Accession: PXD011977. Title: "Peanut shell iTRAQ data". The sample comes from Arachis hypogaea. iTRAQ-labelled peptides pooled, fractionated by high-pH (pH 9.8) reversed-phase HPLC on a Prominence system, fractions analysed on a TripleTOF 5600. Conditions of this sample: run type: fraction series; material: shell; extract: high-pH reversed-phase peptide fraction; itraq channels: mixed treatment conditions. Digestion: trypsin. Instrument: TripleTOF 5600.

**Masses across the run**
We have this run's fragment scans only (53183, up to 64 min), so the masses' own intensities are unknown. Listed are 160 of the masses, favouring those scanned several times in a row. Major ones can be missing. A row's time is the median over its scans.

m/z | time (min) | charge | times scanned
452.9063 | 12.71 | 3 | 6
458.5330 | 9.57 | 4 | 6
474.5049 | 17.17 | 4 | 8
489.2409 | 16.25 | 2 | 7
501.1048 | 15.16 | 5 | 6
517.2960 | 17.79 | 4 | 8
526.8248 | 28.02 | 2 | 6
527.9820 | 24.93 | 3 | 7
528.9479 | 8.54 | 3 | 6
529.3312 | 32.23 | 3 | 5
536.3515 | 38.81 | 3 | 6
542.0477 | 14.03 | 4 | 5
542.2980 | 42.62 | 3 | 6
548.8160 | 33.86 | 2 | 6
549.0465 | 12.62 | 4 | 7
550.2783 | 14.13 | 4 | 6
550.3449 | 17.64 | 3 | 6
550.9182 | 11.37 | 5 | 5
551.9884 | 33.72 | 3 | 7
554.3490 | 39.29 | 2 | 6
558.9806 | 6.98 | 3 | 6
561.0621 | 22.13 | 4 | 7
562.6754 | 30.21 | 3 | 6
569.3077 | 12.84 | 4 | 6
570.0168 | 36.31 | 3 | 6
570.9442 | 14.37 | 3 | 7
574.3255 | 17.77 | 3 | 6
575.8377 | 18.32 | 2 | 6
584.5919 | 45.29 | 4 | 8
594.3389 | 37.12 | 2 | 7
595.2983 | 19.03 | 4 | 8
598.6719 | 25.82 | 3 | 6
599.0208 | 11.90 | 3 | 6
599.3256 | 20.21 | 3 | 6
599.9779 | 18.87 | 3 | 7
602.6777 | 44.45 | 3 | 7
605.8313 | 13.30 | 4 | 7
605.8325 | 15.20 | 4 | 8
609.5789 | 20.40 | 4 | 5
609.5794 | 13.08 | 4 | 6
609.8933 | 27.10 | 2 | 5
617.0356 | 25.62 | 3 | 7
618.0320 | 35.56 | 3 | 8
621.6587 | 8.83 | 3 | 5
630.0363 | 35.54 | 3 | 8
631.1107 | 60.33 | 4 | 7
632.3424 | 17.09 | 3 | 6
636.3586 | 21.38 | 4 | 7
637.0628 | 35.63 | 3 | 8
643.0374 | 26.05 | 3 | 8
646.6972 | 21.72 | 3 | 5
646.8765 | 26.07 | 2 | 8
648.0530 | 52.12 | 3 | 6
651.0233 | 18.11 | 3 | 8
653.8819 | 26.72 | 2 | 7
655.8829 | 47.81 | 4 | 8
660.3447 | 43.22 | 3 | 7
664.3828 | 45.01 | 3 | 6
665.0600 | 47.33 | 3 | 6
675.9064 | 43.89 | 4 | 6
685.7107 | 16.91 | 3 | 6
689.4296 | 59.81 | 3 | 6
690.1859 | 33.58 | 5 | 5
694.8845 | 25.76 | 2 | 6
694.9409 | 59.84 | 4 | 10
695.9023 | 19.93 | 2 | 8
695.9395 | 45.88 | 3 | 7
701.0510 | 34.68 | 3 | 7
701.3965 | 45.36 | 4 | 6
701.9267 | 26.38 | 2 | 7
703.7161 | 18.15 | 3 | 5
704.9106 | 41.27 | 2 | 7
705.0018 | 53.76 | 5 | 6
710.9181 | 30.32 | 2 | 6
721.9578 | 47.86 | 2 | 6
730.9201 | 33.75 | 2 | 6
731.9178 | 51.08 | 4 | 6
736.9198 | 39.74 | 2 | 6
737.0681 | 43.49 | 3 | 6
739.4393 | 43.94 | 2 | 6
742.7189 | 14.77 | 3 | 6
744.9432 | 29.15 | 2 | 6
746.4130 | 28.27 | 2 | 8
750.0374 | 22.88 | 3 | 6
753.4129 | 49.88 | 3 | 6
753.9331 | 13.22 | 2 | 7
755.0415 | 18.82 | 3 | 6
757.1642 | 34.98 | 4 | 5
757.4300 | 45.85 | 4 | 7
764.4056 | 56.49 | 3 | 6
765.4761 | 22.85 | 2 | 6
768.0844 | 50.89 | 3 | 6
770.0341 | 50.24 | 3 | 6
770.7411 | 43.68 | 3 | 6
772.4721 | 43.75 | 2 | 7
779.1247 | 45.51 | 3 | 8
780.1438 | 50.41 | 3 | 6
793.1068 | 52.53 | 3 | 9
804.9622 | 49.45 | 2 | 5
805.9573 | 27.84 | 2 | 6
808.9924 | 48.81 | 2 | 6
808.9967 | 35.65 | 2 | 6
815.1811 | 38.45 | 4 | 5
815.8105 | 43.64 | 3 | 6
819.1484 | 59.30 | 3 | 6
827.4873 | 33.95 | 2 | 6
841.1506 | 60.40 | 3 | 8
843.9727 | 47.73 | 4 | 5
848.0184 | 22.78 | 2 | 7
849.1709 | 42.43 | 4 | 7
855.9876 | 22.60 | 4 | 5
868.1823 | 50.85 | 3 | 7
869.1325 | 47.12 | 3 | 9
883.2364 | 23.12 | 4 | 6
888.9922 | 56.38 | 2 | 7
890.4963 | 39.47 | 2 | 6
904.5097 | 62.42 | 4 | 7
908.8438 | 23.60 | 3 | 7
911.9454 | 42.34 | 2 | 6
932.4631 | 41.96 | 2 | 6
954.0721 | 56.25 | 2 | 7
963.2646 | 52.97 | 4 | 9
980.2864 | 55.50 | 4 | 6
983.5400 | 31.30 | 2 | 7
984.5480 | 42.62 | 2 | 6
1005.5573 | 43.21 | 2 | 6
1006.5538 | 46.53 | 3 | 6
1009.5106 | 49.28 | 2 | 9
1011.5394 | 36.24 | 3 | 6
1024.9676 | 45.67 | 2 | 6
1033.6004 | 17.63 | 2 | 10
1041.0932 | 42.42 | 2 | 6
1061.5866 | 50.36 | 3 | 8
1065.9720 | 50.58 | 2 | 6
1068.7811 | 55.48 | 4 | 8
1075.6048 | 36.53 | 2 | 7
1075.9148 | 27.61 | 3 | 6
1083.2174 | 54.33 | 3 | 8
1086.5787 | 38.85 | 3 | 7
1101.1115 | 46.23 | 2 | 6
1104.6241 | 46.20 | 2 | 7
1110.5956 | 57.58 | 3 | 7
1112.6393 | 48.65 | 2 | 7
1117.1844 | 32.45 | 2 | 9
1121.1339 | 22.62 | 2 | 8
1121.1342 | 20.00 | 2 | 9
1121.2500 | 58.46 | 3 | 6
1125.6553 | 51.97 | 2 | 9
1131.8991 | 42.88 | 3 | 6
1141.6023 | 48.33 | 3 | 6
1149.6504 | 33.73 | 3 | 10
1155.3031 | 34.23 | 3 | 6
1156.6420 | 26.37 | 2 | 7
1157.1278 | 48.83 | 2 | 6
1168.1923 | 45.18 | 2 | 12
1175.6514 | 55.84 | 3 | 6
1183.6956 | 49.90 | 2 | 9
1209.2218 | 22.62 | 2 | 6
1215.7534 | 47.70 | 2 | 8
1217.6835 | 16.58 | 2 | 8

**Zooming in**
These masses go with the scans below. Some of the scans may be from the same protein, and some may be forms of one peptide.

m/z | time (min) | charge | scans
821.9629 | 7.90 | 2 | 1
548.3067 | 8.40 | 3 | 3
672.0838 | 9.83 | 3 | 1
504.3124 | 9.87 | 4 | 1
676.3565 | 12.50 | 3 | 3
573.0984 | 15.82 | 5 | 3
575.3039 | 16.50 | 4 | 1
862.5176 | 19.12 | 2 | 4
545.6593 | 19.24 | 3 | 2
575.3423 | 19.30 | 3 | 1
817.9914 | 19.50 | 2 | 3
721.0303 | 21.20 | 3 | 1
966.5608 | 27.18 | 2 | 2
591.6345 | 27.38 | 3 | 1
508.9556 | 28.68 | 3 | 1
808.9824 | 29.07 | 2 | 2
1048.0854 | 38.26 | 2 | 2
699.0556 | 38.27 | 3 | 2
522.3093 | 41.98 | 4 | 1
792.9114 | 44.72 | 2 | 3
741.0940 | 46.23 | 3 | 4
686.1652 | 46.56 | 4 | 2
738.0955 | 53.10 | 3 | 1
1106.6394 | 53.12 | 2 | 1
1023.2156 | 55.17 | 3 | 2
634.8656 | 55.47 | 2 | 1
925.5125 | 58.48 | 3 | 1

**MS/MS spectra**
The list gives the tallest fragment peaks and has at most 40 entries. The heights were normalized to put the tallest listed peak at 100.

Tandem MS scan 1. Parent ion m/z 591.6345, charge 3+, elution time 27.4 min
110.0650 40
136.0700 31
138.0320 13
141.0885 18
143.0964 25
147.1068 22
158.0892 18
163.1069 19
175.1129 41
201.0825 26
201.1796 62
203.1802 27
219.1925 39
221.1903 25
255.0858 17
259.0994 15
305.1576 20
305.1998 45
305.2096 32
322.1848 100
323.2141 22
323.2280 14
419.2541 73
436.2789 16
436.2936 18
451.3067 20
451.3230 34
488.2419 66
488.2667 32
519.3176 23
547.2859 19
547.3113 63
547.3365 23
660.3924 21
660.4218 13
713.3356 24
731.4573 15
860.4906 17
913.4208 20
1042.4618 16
Sequences that fit: {"(itraq8)-NQLAEAEEFDFR": 0.99}
Identified fragments:
y2-NH3	305.1576
y2	322.1848
b1	419.2541
a2	519.3176
b2	547.3113
b3	660.3924
y5	713.3356
b5	860.4906
y7	913.4208
y8	1042.4618

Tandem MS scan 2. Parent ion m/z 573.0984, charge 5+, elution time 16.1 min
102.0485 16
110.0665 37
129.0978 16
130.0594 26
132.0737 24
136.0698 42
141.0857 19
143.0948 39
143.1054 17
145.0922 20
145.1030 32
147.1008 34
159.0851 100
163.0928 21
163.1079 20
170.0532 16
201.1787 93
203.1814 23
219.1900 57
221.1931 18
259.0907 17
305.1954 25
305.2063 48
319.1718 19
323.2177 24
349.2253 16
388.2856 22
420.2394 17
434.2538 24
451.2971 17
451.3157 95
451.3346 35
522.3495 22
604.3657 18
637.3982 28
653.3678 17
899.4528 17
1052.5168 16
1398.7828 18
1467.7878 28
Sequences that fit: {"(itraq8)-WEYDHK(itraq8)PEEGSEEWK(itraq8)": 0.60}
Identified fragments:
y1	451.3157
y2	637.3982
b6	1467.7878

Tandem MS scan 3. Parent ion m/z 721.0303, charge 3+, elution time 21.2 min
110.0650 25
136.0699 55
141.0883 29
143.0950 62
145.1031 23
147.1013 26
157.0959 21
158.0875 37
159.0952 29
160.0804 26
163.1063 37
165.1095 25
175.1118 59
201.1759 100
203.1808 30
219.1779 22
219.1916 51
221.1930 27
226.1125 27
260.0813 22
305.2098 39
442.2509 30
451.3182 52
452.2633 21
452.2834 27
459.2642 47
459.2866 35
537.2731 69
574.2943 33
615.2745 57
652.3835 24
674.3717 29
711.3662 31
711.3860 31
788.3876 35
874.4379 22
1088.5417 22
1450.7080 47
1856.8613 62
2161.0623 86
Sequences that fit: {"(itraq8)-FSGDYVDERDVDNLGR": 0.90}
Identified fragments:
y4-NH3	442.2509
b1	452.2834
y4	459.2642
y9++	537.2731
y5	574.2943
b4	711.3662
y7	788.3876
b5	874.4379
b7	1088.5417
y12	1450.7080
p	2161.0623

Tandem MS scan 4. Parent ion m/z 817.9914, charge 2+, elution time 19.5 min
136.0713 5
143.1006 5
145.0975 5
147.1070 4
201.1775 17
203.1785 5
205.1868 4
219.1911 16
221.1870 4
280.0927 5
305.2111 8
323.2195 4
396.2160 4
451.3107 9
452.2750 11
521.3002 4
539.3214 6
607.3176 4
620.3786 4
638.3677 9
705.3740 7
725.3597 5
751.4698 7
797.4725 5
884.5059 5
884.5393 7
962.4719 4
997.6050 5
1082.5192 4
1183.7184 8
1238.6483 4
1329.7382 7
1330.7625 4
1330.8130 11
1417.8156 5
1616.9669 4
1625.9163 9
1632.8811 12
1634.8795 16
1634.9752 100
Sequences that fit: {"(itraq8)-FSVISGSTTK(itraq8)": 0.90}
Identified fragments:
y1	451.3107
b1	452.2750
b2-H2O	521.3002
b2	539.3214
b3-H2O	620.3786
b4	751.4698
y5	797.4725
y6	884.5059
y7	997.6050
p	1634.9752

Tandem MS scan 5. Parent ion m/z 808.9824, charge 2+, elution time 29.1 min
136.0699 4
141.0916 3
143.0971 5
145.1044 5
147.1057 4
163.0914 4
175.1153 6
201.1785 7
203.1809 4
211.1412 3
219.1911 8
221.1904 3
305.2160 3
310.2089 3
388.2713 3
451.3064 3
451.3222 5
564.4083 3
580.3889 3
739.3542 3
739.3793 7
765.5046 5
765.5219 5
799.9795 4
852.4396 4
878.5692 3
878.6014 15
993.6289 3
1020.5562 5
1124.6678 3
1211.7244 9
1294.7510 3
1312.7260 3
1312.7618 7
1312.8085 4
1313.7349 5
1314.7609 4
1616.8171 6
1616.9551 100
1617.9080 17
Sequences that fit: {"(itraq8)-TSMDLPAPIVIR": 0.90}
Identified fragments:
y5-NH3	580.3889
b4	739.3542
y7	765.5046
p-H2O++	799.9795
b5	852.4396
y8	878.5692
y9	993.6289
y10	1124.6678

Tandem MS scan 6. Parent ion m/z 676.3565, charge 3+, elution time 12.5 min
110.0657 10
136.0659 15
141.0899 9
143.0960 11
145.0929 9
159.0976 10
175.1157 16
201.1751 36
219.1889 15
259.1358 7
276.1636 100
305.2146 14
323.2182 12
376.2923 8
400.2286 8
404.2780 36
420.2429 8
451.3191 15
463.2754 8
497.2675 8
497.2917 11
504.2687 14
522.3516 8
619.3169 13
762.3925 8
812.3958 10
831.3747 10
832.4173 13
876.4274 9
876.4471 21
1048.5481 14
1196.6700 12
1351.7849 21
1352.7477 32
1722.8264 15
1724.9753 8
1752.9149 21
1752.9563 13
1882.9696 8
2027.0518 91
Sequences that fit: {"(itraq8)-VVYTTGRDPDDLDTR": 0.90}
Identified fragments:
y1	175.1157
y2-NH3	259.1358
y2	276.1636
whole tag	305.2146
a1	376.2923
b1	404.2780
y4	504.2687
y5	619.3169
b11++	762.3925
y14++	812.3958
y7	831.3747
b13++	876.4471
b8	1196.6700

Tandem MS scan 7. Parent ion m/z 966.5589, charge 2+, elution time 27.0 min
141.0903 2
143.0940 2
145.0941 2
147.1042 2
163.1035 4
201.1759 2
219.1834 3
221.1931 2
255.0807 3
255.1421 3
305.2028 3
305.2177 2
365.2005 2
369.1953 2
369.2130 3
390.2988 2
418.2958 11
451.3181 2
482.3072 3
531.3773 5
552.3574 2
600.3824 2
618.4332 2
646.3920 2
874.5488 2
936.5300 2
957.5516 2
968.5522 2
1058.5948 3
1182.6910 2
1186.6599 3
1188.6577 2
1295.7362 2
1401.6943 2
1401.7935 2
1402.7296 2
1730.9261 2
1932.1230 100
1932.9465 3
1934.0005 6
Sequences that fit: {"(itraq8)-ILSQQGGEAVYPLPR": 0.90}
Identified fragments:
y2-NH3	255.1421
a1	390.2988
b1	418.2958
y4	482.3072
b2	531.3773
p-H2O++	957.5516
b9	1188.6577
y13	1401.6943

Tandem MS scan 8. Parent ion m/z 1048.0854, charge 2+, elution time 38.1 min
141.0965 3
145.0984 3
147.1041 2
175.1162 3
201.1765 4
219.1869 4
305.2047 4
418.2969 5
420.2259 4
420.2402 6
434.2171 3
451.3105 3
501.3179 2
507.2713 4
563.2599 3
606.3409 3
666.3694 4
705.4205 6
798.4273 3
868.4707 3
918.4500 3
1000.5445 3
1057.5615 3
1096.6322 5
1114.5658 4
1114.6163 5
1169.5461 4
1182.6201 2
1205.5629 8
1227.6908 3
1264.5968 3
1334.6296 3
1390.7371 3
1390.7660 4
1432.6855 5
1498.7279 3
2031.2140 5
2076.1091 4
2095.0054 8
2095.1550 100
Sequences that fit: {"(itraq8)-DSVVYLGGPSWEVGLGR": 0.99}
Identified fragments:
y1	175.1162
b1	420.2402
y5	501.3179
b2	507.2713
b3	606.3409
b4	705.4205
y7-H2O	798.4273
b5	868.4707
y10	1057.5615
y11	1114.5658
y13	1390.7371

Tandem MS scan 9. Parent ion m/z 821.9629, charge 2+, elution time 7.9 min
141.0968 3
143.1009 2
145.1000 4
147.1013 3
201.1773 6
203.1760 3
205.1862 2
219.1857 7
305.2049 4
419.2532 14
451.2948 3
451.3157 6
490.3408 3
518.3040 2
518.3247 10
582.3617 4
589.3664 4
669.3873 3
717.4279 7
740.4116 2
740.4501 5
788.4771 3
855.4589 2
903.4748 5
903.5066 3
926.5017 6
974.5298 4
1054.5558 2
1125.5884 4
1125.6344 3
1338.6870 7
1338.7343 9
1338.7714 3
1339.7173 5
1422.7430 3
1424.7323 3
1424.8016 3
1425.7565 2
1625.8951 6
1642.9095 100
Sequences that fit: {"(itraq8)-NVAQADASMK(itraq8)": 0.99}
Identified fragments:
b1	419.2532
y1	451.3157
b2	518.3247
y2	582.3617
b3	589.3664
y3	669.3873
b4	717.4279
y5	855.4589
b6	903.4748
y6	926.5017
b7	974.5298
y7	1054.5558
y8	1125.5884
p	1642.9095

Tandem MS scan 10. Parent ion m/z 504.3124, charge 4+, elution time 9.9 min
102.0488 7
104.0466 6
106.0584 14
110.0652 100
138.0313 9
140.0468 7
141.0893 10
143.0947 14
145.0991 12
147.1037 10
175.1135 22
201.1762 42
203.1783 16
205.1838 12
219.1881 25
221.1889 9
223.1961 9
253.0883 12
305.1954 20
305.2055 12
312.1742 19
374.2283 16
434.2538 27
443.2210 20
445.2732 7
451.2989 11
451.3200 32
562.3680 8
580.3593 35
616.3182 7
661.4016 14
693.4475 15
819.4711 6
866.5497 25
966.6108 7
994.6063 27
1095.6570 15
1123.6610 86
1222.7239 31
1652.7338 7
Sequences that fit: {"(itraq8)-EK(itraq8)QEVVIEK(itraq8)": 0.99}
Identified fragments:
b1	434.2538
y1	451.3200
y2	580.3593
b6++	661.4016
y3	693.4475
b2	866.5497
a3	966.6108
b3	994.6063
a4	1095.6570
b4	1123.6610
b5	1222.7239

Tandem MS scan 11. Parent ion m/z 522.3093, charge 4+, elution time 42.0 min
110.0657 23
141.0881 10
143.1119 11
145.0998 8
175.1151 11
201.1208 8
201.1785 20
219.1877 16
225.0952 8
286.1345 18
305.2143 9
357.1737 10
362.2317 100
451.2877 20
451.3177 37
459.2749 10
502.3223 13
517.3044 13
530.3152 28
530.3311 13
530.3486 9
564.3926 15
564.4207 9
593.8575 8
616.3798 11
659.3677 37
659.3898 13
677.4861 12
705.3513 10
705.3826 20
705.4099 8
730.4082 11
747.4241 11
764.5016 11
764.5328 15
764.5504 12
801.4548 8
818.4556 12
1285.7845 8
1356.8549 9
Sequences that fit: {"(itraq8)-GPAEAAVDAVHSLLK(itraq8)": 0.99}
Identified fragments:
whole tag	305.2143
b1	362.2317
y5++	451.2877
y1	451.3177
a3	502.3223
b3	530.3311
y2	564.3926
y8++	593.8575
b4	659.3677
y3	677.4861
b12++	705.3826
b5	730.4082
y4	764.5328
b6	801.4548
b14++	818.4556
y9	1285.7845

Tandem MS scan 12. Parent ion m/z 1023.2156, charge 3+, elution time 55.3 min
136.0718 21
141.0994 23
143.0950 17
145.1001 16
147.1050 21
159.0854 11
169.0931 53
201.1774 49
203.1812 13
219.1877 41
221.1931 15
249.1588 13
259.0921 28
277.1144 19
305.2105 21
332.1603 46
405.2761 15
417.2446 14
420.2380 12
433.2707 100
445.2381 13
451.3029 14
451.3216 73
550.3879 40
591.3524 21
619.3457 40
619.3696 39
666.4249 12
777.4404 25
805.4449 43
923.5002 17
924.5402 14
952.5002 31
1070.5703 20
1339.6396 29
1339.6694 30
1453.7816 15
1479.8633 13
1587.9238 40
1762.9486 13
Sequences that fit: {"(itraq8)-QWWFGGGTDLTPAYIFEEDVK(itraq8)": 0.90}
Identified fragments:
EE internal	259.0921
whole tag	305.2105
PAY internal	332.1603
a1	405.2761
b1	433.2707
y1	451.3216
y2	550.3879
a2	591.3524
b2	619.3457
a3	777.4404
y5	923.5002
b4	952.5002
y6	1070.5703
b9	1339.6396

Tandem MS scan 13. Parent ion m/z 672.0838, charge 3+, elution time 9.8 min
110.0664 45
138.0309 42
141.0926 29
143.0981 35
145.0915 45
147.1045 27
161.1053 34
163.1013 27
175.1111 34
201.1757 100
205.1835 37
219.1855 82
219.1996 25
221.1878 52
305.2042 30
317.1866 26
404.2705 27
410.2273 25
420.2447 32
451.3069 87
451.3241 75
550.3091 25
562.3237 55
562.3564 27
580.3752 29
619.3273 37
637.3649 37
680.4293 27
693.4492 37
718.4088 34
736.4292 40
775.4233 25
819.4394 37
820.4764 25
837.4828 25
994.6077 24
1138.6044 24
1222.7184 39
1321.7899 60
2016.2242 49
Same neutral mass as scan 10, in a different charge state and at about the same time. Recurring here: that scan's b3, b5, y1 and y3.
Sequences that fit: {"(itraq8)-EK(itraq8)QEVVIEK(itraq8)": 0.99}
Identified fragments:
y1	451.3241
b4++	562.3237
y2-H2O	562.3564
y3	693.4492
b3	994.6077
b5	1222.7184
b6	1321.7899

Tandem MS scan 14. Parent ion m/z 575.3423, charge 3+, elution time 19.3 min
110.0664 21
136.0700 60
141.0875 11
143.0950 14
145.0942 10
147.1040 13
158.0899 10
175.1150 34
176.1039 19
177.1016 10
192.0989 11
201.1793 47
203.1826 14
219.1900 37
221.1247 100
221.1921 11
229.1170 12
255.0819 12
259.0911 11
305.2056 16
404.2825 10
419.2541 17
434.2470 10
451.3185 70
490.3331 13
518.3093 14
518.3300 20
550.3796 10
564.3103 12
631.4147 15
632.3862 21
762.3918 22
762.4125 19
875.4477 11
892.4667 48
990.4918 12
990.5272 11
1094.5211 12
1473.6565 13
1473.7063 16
Sequences that fit: {"(itraq8)-GGVIDEDALVK(itraq8)": 0.99}
Identified fragments:
b2	419.2541
y1	451.3185
a3	490.3331
b3	518.3300
y2	550.3796
b4	631.4147
b7	990.4918

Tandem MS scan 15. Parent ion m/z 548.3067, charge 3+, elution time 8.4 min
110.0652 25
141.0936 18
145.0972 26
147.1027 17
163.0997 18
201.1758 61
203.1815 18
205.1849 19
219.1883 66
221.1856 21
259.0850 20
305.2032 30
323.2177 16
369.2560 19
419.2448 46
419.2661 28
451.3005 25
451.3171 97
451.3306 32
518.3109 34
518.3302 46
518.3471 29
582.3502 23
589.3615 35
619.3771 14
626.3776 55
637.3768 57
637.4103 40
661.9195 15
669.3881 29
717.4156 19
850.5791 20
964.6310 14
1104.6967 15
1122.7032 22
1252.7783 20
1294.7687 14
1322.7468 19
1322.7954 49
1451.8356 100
Same neutral mass as scan 9, at another charge. Shared peaks include scan 9's b2, b3, b4, y1, y2 and y3.
Sequences that fit: {"(itraq8)-NVAQADASMK(itraq8)": 0.99}
Identified fragments:
y1	451.3171
b2	518.3302
y2	582.3502
b3	589.3615
y3	669.3881
b4	717.4156

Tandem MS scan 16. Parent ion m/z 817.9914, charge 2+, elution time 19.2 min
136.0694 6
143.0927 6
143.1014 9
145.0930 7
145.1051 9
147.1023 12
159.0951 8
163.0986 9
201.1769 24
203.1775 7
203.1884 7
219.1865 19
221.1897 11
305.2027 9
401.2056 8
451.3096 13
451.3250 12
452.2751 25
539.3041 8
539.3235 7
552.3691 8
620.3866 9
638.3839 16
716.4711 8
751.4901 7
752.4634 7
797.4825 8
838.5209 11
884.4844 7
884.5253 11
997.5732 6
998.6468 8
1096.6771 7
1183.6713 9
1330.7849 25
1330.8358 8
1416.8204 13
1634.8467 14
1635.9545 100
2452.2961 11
Sequences that fit: {"(itraq8)-FSVISGSTTK(itraq8)": 0.99}
Identified fragments:
y1	451.3250
b1	452.2751
b2	539.3041
y2	552.3691
b3	638.3839
y5	797.4825
y6	884.4844
y7	997.5732
y9	1183.6713

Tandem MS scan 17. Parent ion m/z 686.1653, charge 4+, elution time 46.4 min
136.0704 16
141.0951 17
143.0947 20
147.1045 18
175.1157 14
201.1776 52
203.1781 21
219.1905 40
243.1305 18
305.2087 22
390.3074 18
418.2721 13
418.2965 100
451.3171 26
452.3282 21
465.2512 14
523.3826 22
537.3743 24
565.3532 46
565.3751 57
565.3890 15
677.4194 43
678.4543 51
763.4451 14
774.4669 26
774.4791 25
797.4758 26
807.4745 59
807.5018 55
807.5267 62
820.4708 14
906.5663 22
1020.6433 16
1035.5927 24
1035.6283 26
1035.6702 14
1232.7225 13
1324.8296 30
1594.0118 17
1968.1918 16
Sequences that fit: {"(itraq8)-LFLEVELGPDLRPIAPPEK(itraq8)": 0.99}
Identified fragments:
a1	390.3074
b1	418.2965
y1	451.3171
a2	537.3743
b2	565.3751
y3	677.4194
b3	678.4543
y4	774.4669
y12++	797.4758
b4	807.5018
b5	906.5663
b6	1035.5927
y9	1324.8296
b15	1968.1918

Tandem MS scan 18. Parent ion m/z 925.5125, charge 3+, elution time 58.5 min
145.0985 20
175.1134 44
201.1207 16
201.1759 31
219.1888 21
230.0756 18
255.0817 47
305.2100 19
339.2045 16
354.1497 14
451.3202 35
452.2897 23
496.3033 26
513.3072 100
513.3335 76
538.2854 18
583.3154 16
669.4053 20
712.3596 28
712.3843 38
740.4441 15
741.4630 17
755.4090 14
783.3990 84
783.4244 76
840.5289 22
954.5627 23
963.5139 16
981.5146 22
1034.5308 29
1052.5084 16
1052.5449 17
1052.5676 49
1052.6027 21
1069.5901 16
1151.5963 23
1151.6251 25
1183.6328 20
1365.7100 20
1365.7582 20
Sequences that fit: {"(itraq8)-FMEAPTAVVDILNDDVAGVPLQR": 0.99}
Identified fragments:
PLQ internal	339.2045
b1	452.2897
y4	513.3072
b2	583.3154
y6	669.4053
b3	712.3596
y7	740.4441
a4	755.4090
b4	783.3990
b6	981.5146
b7-H2O	1034.5308
b7	1052.5449
b8	1151.5963
b10	1365.7100

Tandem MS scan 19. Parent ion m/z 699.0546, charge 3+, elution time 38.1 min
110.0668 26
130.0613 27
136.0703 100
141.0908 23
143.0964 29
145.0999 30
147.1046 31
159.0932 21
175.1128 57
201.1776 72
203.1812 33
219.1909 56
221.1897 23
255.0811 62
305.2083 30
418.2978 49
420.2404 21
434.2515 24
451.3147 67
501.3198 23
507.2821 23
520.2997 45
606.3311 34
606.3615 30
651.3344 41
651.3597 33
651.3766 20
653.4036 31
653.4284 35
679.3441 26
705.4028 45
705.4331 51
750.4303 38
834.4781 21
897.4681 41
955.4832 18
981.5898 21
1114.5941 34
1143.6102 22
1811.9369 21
Same neutral mass as scan 8, at another charge and at about the same time. Shared peaks include that scan's b1, b3 and y5.
Sequences that fit: {"(itraq8)-DSVVYLGGPSWEVGLGR": 0.75}
Identified fragments:
imm(W)	159.0932
b1	420.2404
y5	501.3198
b3	606.3311
b4	705.4028

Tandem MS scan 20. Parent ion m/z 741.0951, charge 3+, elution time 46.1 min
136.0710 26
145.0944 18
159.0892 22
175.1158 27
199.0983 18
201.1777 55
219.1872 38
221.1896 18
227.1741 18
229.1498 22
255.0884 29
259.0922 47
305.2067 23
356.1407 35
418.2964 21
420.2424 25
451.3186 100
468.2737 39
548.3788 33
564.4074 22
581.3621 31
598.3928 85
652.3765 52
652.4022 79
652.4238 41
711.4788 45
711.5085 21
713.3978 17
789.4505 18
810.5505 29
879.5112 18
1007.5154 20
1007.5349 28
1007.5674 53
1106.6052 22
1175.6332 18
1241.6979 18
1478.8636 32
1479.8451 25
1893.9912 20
Sequences that fit: {"(itraq8)-YLAPEEVSSMVLFK(itraq8)": 0.99}
Identified fragments:
y1	451.3186
b1	468.2737
b2	581.3621
y2	598.3928
b3	652.4022
y3	711.4788
y4	810.5505
b6	1007.5349
b7	1106.6052
b8-H2O	1175.6332

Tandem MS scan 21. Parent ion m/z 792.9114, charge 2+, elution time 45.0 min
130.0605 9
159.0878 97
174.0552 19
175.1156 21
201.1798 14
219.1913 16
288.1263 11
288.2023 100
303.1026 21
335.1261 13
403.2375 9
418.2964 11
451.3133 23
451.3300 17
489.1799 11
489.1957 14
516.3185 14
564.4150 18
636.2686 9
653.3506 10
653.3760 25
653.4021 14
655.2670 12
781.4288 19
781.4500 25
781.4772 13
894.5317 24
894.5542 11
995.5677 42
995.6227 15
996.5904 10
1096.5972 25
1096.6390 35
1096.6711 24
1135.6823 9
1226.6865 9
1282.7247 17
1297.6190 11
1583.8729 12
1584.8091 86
Sequences that fit: {"(ac)-MEWTTLQHLDLR": 0.99}
Identified fragments:
b1	174.0552
y1	175.1156
y2	288.2023
b2	303.1026
y3	403.2375
b3	489.1799
y4	516.3185
y5	653.3760
y6	781.4288
y7	894.5317
y8	995.5677
y9	1096.5972

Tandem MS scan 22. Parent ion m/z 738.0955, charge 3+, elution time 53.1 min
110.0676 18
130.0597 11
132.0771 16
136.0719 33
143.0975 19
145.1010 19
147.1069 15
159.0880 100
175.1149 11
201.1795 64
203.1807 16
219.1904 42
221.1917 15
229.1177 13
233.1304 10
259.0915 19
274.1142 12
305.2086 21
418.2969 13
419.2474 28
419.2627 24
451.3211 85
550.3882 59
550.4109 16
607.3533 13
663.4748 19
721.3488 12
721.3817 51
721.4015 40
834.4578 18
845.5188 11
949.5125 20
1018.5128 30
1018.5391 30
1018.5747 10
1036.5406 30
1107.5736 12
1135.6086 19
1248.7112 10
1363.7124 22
Sequences that fit: {"(itraq8)-NSTNIDSVIDWLVK(itraq8)": 0.99}
Identified fragments:
b1	419.2627
y1	451.3211
y2	550.3882
y3	663.4748
b4	721.3817
b5	834.4578
b6	949.5125
b7-H2O	1018.5128
b7	1036.5406
b8	1135.6086
b10	1363.7124

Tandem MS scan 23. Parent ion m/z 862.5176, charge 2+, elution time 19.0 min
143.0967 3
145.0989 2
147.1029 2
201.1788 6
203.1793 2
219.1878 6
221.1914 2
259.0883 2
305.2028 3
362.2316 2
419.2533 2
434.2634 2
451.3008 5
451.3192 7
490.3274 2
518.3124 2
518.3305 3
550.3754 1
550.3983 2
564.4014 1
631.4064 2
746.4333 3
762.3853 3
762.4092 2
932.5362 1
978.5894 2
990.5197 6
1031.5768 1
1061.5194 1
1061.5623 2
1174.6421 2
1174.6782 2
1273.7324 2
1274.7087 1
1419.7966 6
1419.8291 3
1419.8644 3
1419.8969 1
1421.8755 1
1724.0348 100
Same neutral mass as scan 14, at another charge and at about the same time. Shared peaks include that scan's b2, b3, b4 and y1.
Sequences that fit: {"(itraq8)-GGVIDEDALVK(itraq8)": 0.99}
Identified fragments:
b1	362.2316
b2	419.2533
y1	451.3192
a3	490.3274
b3	518.3305
y2	550.3983
b4	631.4064
b5	746.4333
y6	978.5894
b7	990.5197
b8	1061.5623
b9	1174.6421

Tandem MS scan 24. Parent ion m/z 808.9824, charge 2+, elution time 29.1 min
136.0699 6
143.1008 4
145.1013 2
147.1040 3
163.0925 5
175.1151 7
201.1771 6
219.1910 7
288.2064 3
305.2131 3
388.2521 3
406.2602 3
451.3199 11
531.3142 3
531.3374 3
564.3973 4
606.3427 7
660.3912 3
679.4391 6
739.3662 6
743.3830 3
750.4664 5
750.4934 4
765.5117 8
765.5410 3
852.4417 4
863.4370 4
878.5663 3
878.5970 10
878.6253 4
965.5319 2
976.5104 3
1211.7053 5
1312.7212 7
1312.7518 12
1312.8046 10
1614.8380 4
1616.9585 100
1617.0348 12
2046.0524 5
The same precursor as scan 5 and at about the same time. Shared peaks include that scan's b4, b5 and y7.
Sequences that fit: {"(itraq8)-TSMDLPAPIVIR": 0.90}
Identified fragments:
y2	288.2064
whole tag	305.2131
b1	406.2602
y11++	606.3427
b4	739.3662
y7	765.5117
b5	852.4417
y8	878.5970
y11	1211.7053
p	1616.9585

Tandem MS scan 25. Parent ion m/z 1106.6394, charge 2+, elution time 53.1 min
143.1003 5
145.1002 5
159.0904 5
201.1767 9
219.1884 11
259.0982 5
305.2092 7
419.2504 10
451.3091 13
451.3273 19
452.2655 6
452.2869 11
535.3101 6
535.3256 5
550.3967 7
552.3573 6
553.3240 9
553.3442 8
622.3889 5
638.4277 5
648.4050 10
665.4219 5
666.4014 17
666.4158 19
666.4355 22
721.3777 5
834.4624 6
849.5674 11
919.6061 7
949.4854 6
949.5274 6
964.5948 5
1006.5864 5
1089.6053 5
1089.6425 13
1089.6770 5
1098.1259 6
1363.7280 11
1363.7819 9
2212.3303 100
The same neutral mass as scan 22, in a different charge state and at about the same time. The peaks in common include that scan's b4, b5 and y2.
Sequences that fit: {"(itraq8)-NSTNIDSVIDWLVK(itraq8)": 0.90}
Identified fragments:
imm(W)	159.0904
b1	419.2504
y2	550.3967
b4	721.3777
b5	834.4624
b6	949.4854
y5	964.5948
p-NH3++	1098.1259

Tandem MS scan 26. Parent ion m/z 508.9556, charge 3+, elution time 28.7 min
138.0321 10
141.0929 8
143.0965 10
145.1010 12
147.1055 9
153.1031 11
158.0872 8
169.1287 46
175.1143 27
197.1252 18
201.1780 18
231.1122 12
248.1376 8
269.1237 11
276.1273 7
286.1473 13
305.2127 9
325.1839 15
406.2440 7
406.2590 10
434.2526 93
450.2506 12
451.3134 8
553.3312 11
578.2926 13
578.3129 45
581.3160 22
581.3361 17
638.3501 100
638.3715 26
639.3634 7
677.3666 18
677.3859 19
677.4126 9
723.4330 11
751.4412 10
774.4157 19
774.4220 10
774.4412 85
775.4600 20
Sequences that fit: {"(itraq8)-EFGIPVQFQR": 0.99}
Identified fragments:
y2-NH3	286.1473
whole tag	305.2127
a1	406.2590
b1	434.2526
y3	450.2506
a2	553.3312
y4	578.3129
b2	581.3160
b3	638.3501
y5	677.3666
a4	723.4330
b4	751.4412
y6	774.4220

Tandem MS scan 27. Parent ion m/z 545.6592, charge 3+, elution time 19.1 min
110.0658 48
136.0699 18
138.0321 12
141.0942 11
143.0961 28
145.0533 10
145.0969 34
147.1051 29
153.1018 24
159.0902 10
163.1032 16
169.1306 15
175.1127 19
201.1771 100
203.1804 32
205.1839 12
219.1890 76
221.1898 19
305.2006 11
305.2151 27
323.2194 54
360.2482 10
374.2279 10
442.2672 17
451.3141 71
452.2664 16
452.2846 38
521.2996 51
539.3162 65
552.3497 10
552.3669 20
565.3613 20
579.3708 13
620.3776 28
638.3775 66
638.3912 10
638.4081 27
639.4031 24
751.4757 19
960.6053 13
The same neutral mass as scan 4, in a different charge state and at about the same time. Recurring here: that scan's b1, b2, b4 and y1.
Sequences that fit: {"(itraq8)-FSVISGSTTK(itraq8)": 0.99}
Identified fragments:
whole tag	305.2151
y1	451.3141
b1	452.2846
b2-H2O	521.2996
b2	539.3162
y2	552.3669
b3-H2O	620.3776
b3	638.3775
b4	751.4757

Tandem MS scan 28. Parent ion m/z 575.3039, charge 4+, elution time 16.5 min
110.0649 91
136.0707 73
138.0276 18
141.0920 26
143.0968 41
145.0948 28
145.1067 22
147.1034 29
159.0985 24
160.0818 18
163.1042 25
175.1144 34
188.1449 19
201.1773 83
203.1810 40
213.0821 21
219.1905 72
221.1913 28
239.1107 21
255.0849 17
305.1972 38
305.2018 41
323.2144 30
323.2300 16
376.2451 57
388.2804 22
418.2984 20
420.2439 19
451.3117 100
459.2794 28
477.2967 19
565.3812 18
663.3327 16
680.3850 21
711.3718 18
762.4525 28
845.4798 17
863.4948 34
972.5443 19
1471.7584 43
Sequences that fit: {"(itraq8)-ATLGDTHLGGEDFDNK(itraq8)": 0.90}
Identified fragments:
b1	376.2451
y1	451.3117
b2-H2O	459.2794
b2	477.2967
y3	680.3850
b6-H2O	845.4798
b6	863.4948
b12	1471.7584

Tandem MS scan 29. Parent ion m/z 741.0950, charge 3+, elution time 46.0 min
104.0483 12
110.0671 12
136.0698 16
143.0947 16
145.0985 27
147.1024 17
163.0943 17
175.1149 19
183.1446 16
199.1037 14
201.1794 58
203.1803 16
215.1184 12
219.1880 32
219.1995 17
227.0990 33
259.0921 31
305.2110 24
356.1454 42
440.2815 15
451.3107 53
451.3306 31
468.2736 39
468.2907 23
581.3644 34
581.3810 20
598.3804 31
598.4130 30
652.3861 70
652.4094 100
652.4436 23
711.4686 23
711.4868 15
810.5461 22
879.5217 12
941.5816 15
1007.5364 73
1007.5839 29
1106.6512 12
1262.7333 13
The same precursor as scan 20 and at about the same time. The peaks in common include that scan's b1, b2, b6, y1, y2, y3 and y4.
Sequences that fit: {"(itraq8)-YLAPEEVSSMVLFK(itraq8)": 0.99}
Identified fragments:
whole tag	305.2110
PEE internal	356.1454
a1	440.2815
y1	451.3107
b1	468.2736
b2	581.3644
y2	598.3804
b3	652.3861
y3	711.4686
y4	810.5461
y5	941.5816
b6	1007.5364

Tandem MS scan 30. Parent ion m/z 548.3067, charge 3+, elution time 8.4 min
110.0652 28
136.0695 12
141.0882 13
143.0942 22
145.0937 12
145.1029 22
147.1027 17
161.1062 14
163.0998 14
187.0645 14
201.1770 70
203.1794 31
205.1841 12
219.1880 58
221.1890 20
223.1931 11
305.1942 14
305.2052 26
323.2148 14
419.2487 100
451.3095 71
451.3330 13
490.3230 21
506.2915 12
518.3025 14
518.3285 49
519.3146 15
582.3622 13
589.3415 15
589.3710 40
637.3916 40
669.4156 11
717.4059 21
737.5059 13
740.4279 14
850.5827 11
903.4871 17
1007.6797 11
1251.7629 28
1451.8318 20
The same precursor as scan 15 and at about the same time. The peaks in common include scan 15's b2, b3, b4, y1 and y2.
Sequences that fit: {"(itraq8)-NVAQADASMK(itraq8)": 0.99}
Identified fragments:
b1	419.2487
y1	451.3095
a2	490.3230
b2	518.3285
y2	582.3622
b3	589.3710
b4	717.4059
y4	740.4279
b6	903.4871

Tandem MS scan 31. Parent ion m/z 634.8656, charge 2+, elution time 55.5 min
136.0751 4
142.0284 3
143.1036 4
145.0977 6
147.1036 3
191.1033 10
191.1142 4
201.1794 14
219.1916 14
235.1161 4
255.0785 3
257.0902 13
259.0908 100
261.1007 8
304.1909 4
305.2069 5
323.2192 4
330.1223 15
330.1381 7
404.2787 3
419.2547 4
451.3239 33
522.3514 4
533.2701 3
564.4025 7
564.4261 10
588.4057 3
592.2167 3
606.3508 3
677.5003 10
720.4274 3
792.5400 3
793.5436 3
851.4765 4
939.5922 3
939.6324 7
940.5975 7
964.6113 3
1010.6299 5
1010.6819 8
Sequences that fit: none found

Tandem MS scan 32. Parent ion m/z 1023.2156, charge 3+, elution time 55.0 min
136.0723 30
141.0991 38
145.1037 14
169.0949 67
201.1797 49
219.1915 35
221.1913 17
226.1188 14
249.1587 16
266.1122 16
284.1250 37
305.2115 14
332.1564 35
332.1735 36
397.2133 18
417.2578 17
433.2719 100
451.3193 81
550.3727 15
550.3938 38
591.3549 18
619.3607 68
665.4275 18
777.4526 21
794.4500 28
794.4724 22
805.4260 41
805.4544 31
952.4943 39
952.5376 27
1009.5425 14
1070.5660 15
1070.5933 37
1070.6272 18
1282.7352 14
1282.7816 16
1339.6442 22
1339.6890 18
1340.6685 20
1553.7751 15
Same precursor as scan 12 and at about the same time. The peaks in common include that scan's b1, b2, b4, b9, y1, y2 and y6.
Sequences that fit: {"(itraq8)-QWWFGGGTDLTPAYIFEEDVK(itraq8)": 0.99}
Identified fragments:
whole tag	305.2115
b1	433.2719
y1	451.3193
y2	550.3938
a2	591.3549
b2	619.3607
y4	794.4500
b3	805.4260
b4	952.4943
y6	1070.5660
b9	1339.6442
b11	1553.7751

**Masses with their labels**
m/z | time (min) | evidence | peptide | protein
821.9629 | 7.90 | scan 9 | (itraq8)-NVAQADASMK(itraq8) | D-3-phosphoglycerate dehydrogenase (A0A444ZB77)
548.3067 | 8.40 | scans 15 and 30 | (itraq8)-NVAQADASMK(itraq8) | D-3-phosphoglycerate dehydrogenase (A0A444ZB77)
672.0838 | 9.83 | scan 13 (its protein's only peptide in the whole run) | (itraq8)-EK(itraq8)QEVVIEK(itraq8) | Translation machinery-associated protein 22 (A0A445A2A0) (rests on one peptide)
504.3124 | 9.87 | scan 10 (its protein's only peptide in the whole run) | (itraq8)-EK(itraq8)QEVVIEK(itraq8) | Translation machinery-associated protein 22 (A0A445A2A0) (rests on one peptide)
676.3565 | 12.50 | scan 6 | (itraq8)-VVYTTGRDPDDLDTR | D-3-phosphoglycerate dehydrogenase (A0A444ZB77)
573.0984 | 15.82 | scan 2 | (itraq8)-WEYDHK(itraq8)PEEGSEEWK(itraq8) (uncertain) | coproporphyrinogen oxidase (A0A444YFW7), if the peptide is right
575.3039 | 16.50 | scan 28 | (itraq8)-ATLGDTHLGGEDFDNK(itraq8) | RNase H type-1 domain-containing protein (A0A444WX62)
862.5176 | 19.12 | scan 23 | (itraq8)-GGVIDEDALVK(itraq8) | D-3-phosphoglycerate dehydrogenase (A0A444ZB77)
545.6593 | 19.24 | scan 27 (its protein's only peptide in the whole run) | (itraq8)-FSVISGSTTK(itraq8) | Translocon-associated protein subunit beta (A0A445CTT8) (rests on one peptide)
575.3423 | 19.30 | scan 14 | (itraq8)-GGVIDEDALVK(itraq8) | D-3-phosphoglycerate dehydrogenase (A0A444ZB77)
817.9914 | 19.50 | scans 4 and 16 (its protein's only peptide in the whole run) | (itraq8)-FSVISGSTTK(itraq8) | Translocon-associated protein subunit beta (A0A445CTT8) (rests on one peptide)
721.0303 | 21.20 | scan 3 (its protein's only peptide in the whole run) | (itraq8)-FSGDYVDERDVDNLGR | poly(ADP-ribose) glycohydrolase (A0A445C7H1) (rests on one peptide)
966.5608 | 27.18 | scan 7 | (itraq8)-ILSQQGGEAVYPLPR | Uncharacterized protein (A0A444WSZ1)
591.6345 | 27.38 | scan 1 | (itraq8)-NQLAEAEEFDFR | a variant or close relative of RNase H type-1 domain-containing protein (A0A444WX62)
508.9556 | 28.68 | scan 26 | (itraq8)-EFGIPVQFQR | ubiquitinyl hydrolase 1 (A0A445C4I0)
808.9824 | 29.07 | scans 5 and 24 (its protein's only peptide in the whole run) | (itraq8)-TSMDLPAPIVIR | Probable Ufm1-specific protease (A0A445DWP6) (rests on one peptide)
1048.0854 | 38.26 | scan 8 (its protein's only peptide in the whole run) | (itraq8)-DSVVYLGGPSWEVGLGR | Peroxidase (A0A444YDQ8) (rests on one peptide)
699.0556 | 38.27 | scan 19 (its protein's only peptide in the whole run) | (itraq8)-DSVVYLGGPSWEVGLGR (uncertain) | Peroxidase (A0A444YDQ8), if the peptide is right (rests on one peptide)
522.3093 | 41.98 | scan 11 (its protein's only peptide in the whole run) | (itraq8)-GPAEAAVDAVHSLLK(itraq8) | Dynamin-type G domain-containing protein (A0A444Z8B7) (rests on one peptide)
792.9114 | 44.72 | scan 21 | (ac)-MEWTTLQHLDLR | Uncharacterized protein (A0A444WSZ1)
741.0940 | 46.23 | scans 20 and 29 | (itraq8)-YLAPEEVSSMVLFK(itraq8) | RNase H type-1 domain-containing protein (A0A444WX62)
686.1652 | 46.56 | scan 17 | (itraq8)-LFLEVELGPDLRPIAPPEK(itraq8) | ubiquitinyl hydrolase 1 (A0A445C4I0)
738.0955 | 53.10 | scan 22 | (itraq8)-NSTNIDSVIDWLVK(itraq8) | ADP-ribosylation factor-like protein 8A (A0A444ZAM2)
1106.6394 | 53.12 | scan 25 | (itraq8)-NSTNIDSVIDWLVK(itraq8) | ADP-ribosylation factor-like protein 8A (A0A444ZAM2)
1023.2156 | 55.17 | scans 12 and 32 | (itraq8)-QWWFGGGTDLTPAYIFEEDVK(itraq8) | coproporphyrinogen oxidase (A0A444YFW7)
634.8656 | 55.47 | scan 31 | unlabelled | -
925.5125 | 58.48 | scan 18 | (itraq8)-FMEAPTAVVDILNDDVAGVPLQR | RNase H type-1 domain-containing protein (A0A444WX62)

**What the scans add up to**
- Scans 1, 18, 20, 28 and 29: 4 peptides of RNase H type-1 domain-containing protein (Ahy_B10g100557, A0A444WX62) or of its close relatives.
- Scans 6, 9, 14, 15, 23 and 30: 3 peptides of D-3-phosphoglycerate dehydrogenase (Ahy_B04g068939, A0A444ZB77). These scans cover residues 201-210, 318-328 and 440-454 of its 629 residues.
- Scans 7 and 21: 2 peptides of Uncharacterized protein (Ahy_Scaffold1g106888, A0A444WSZ1). These scans cover residues 1-12 and 303-317 of its 1618 residues.
- Scans 17 and 26: 2 peptides of ubiquitinyl hydrolase 1 (Ahy_A07g031608, A0A445C4I0). These scans cover residues 616-625 and 669-687 of its 1173 residues.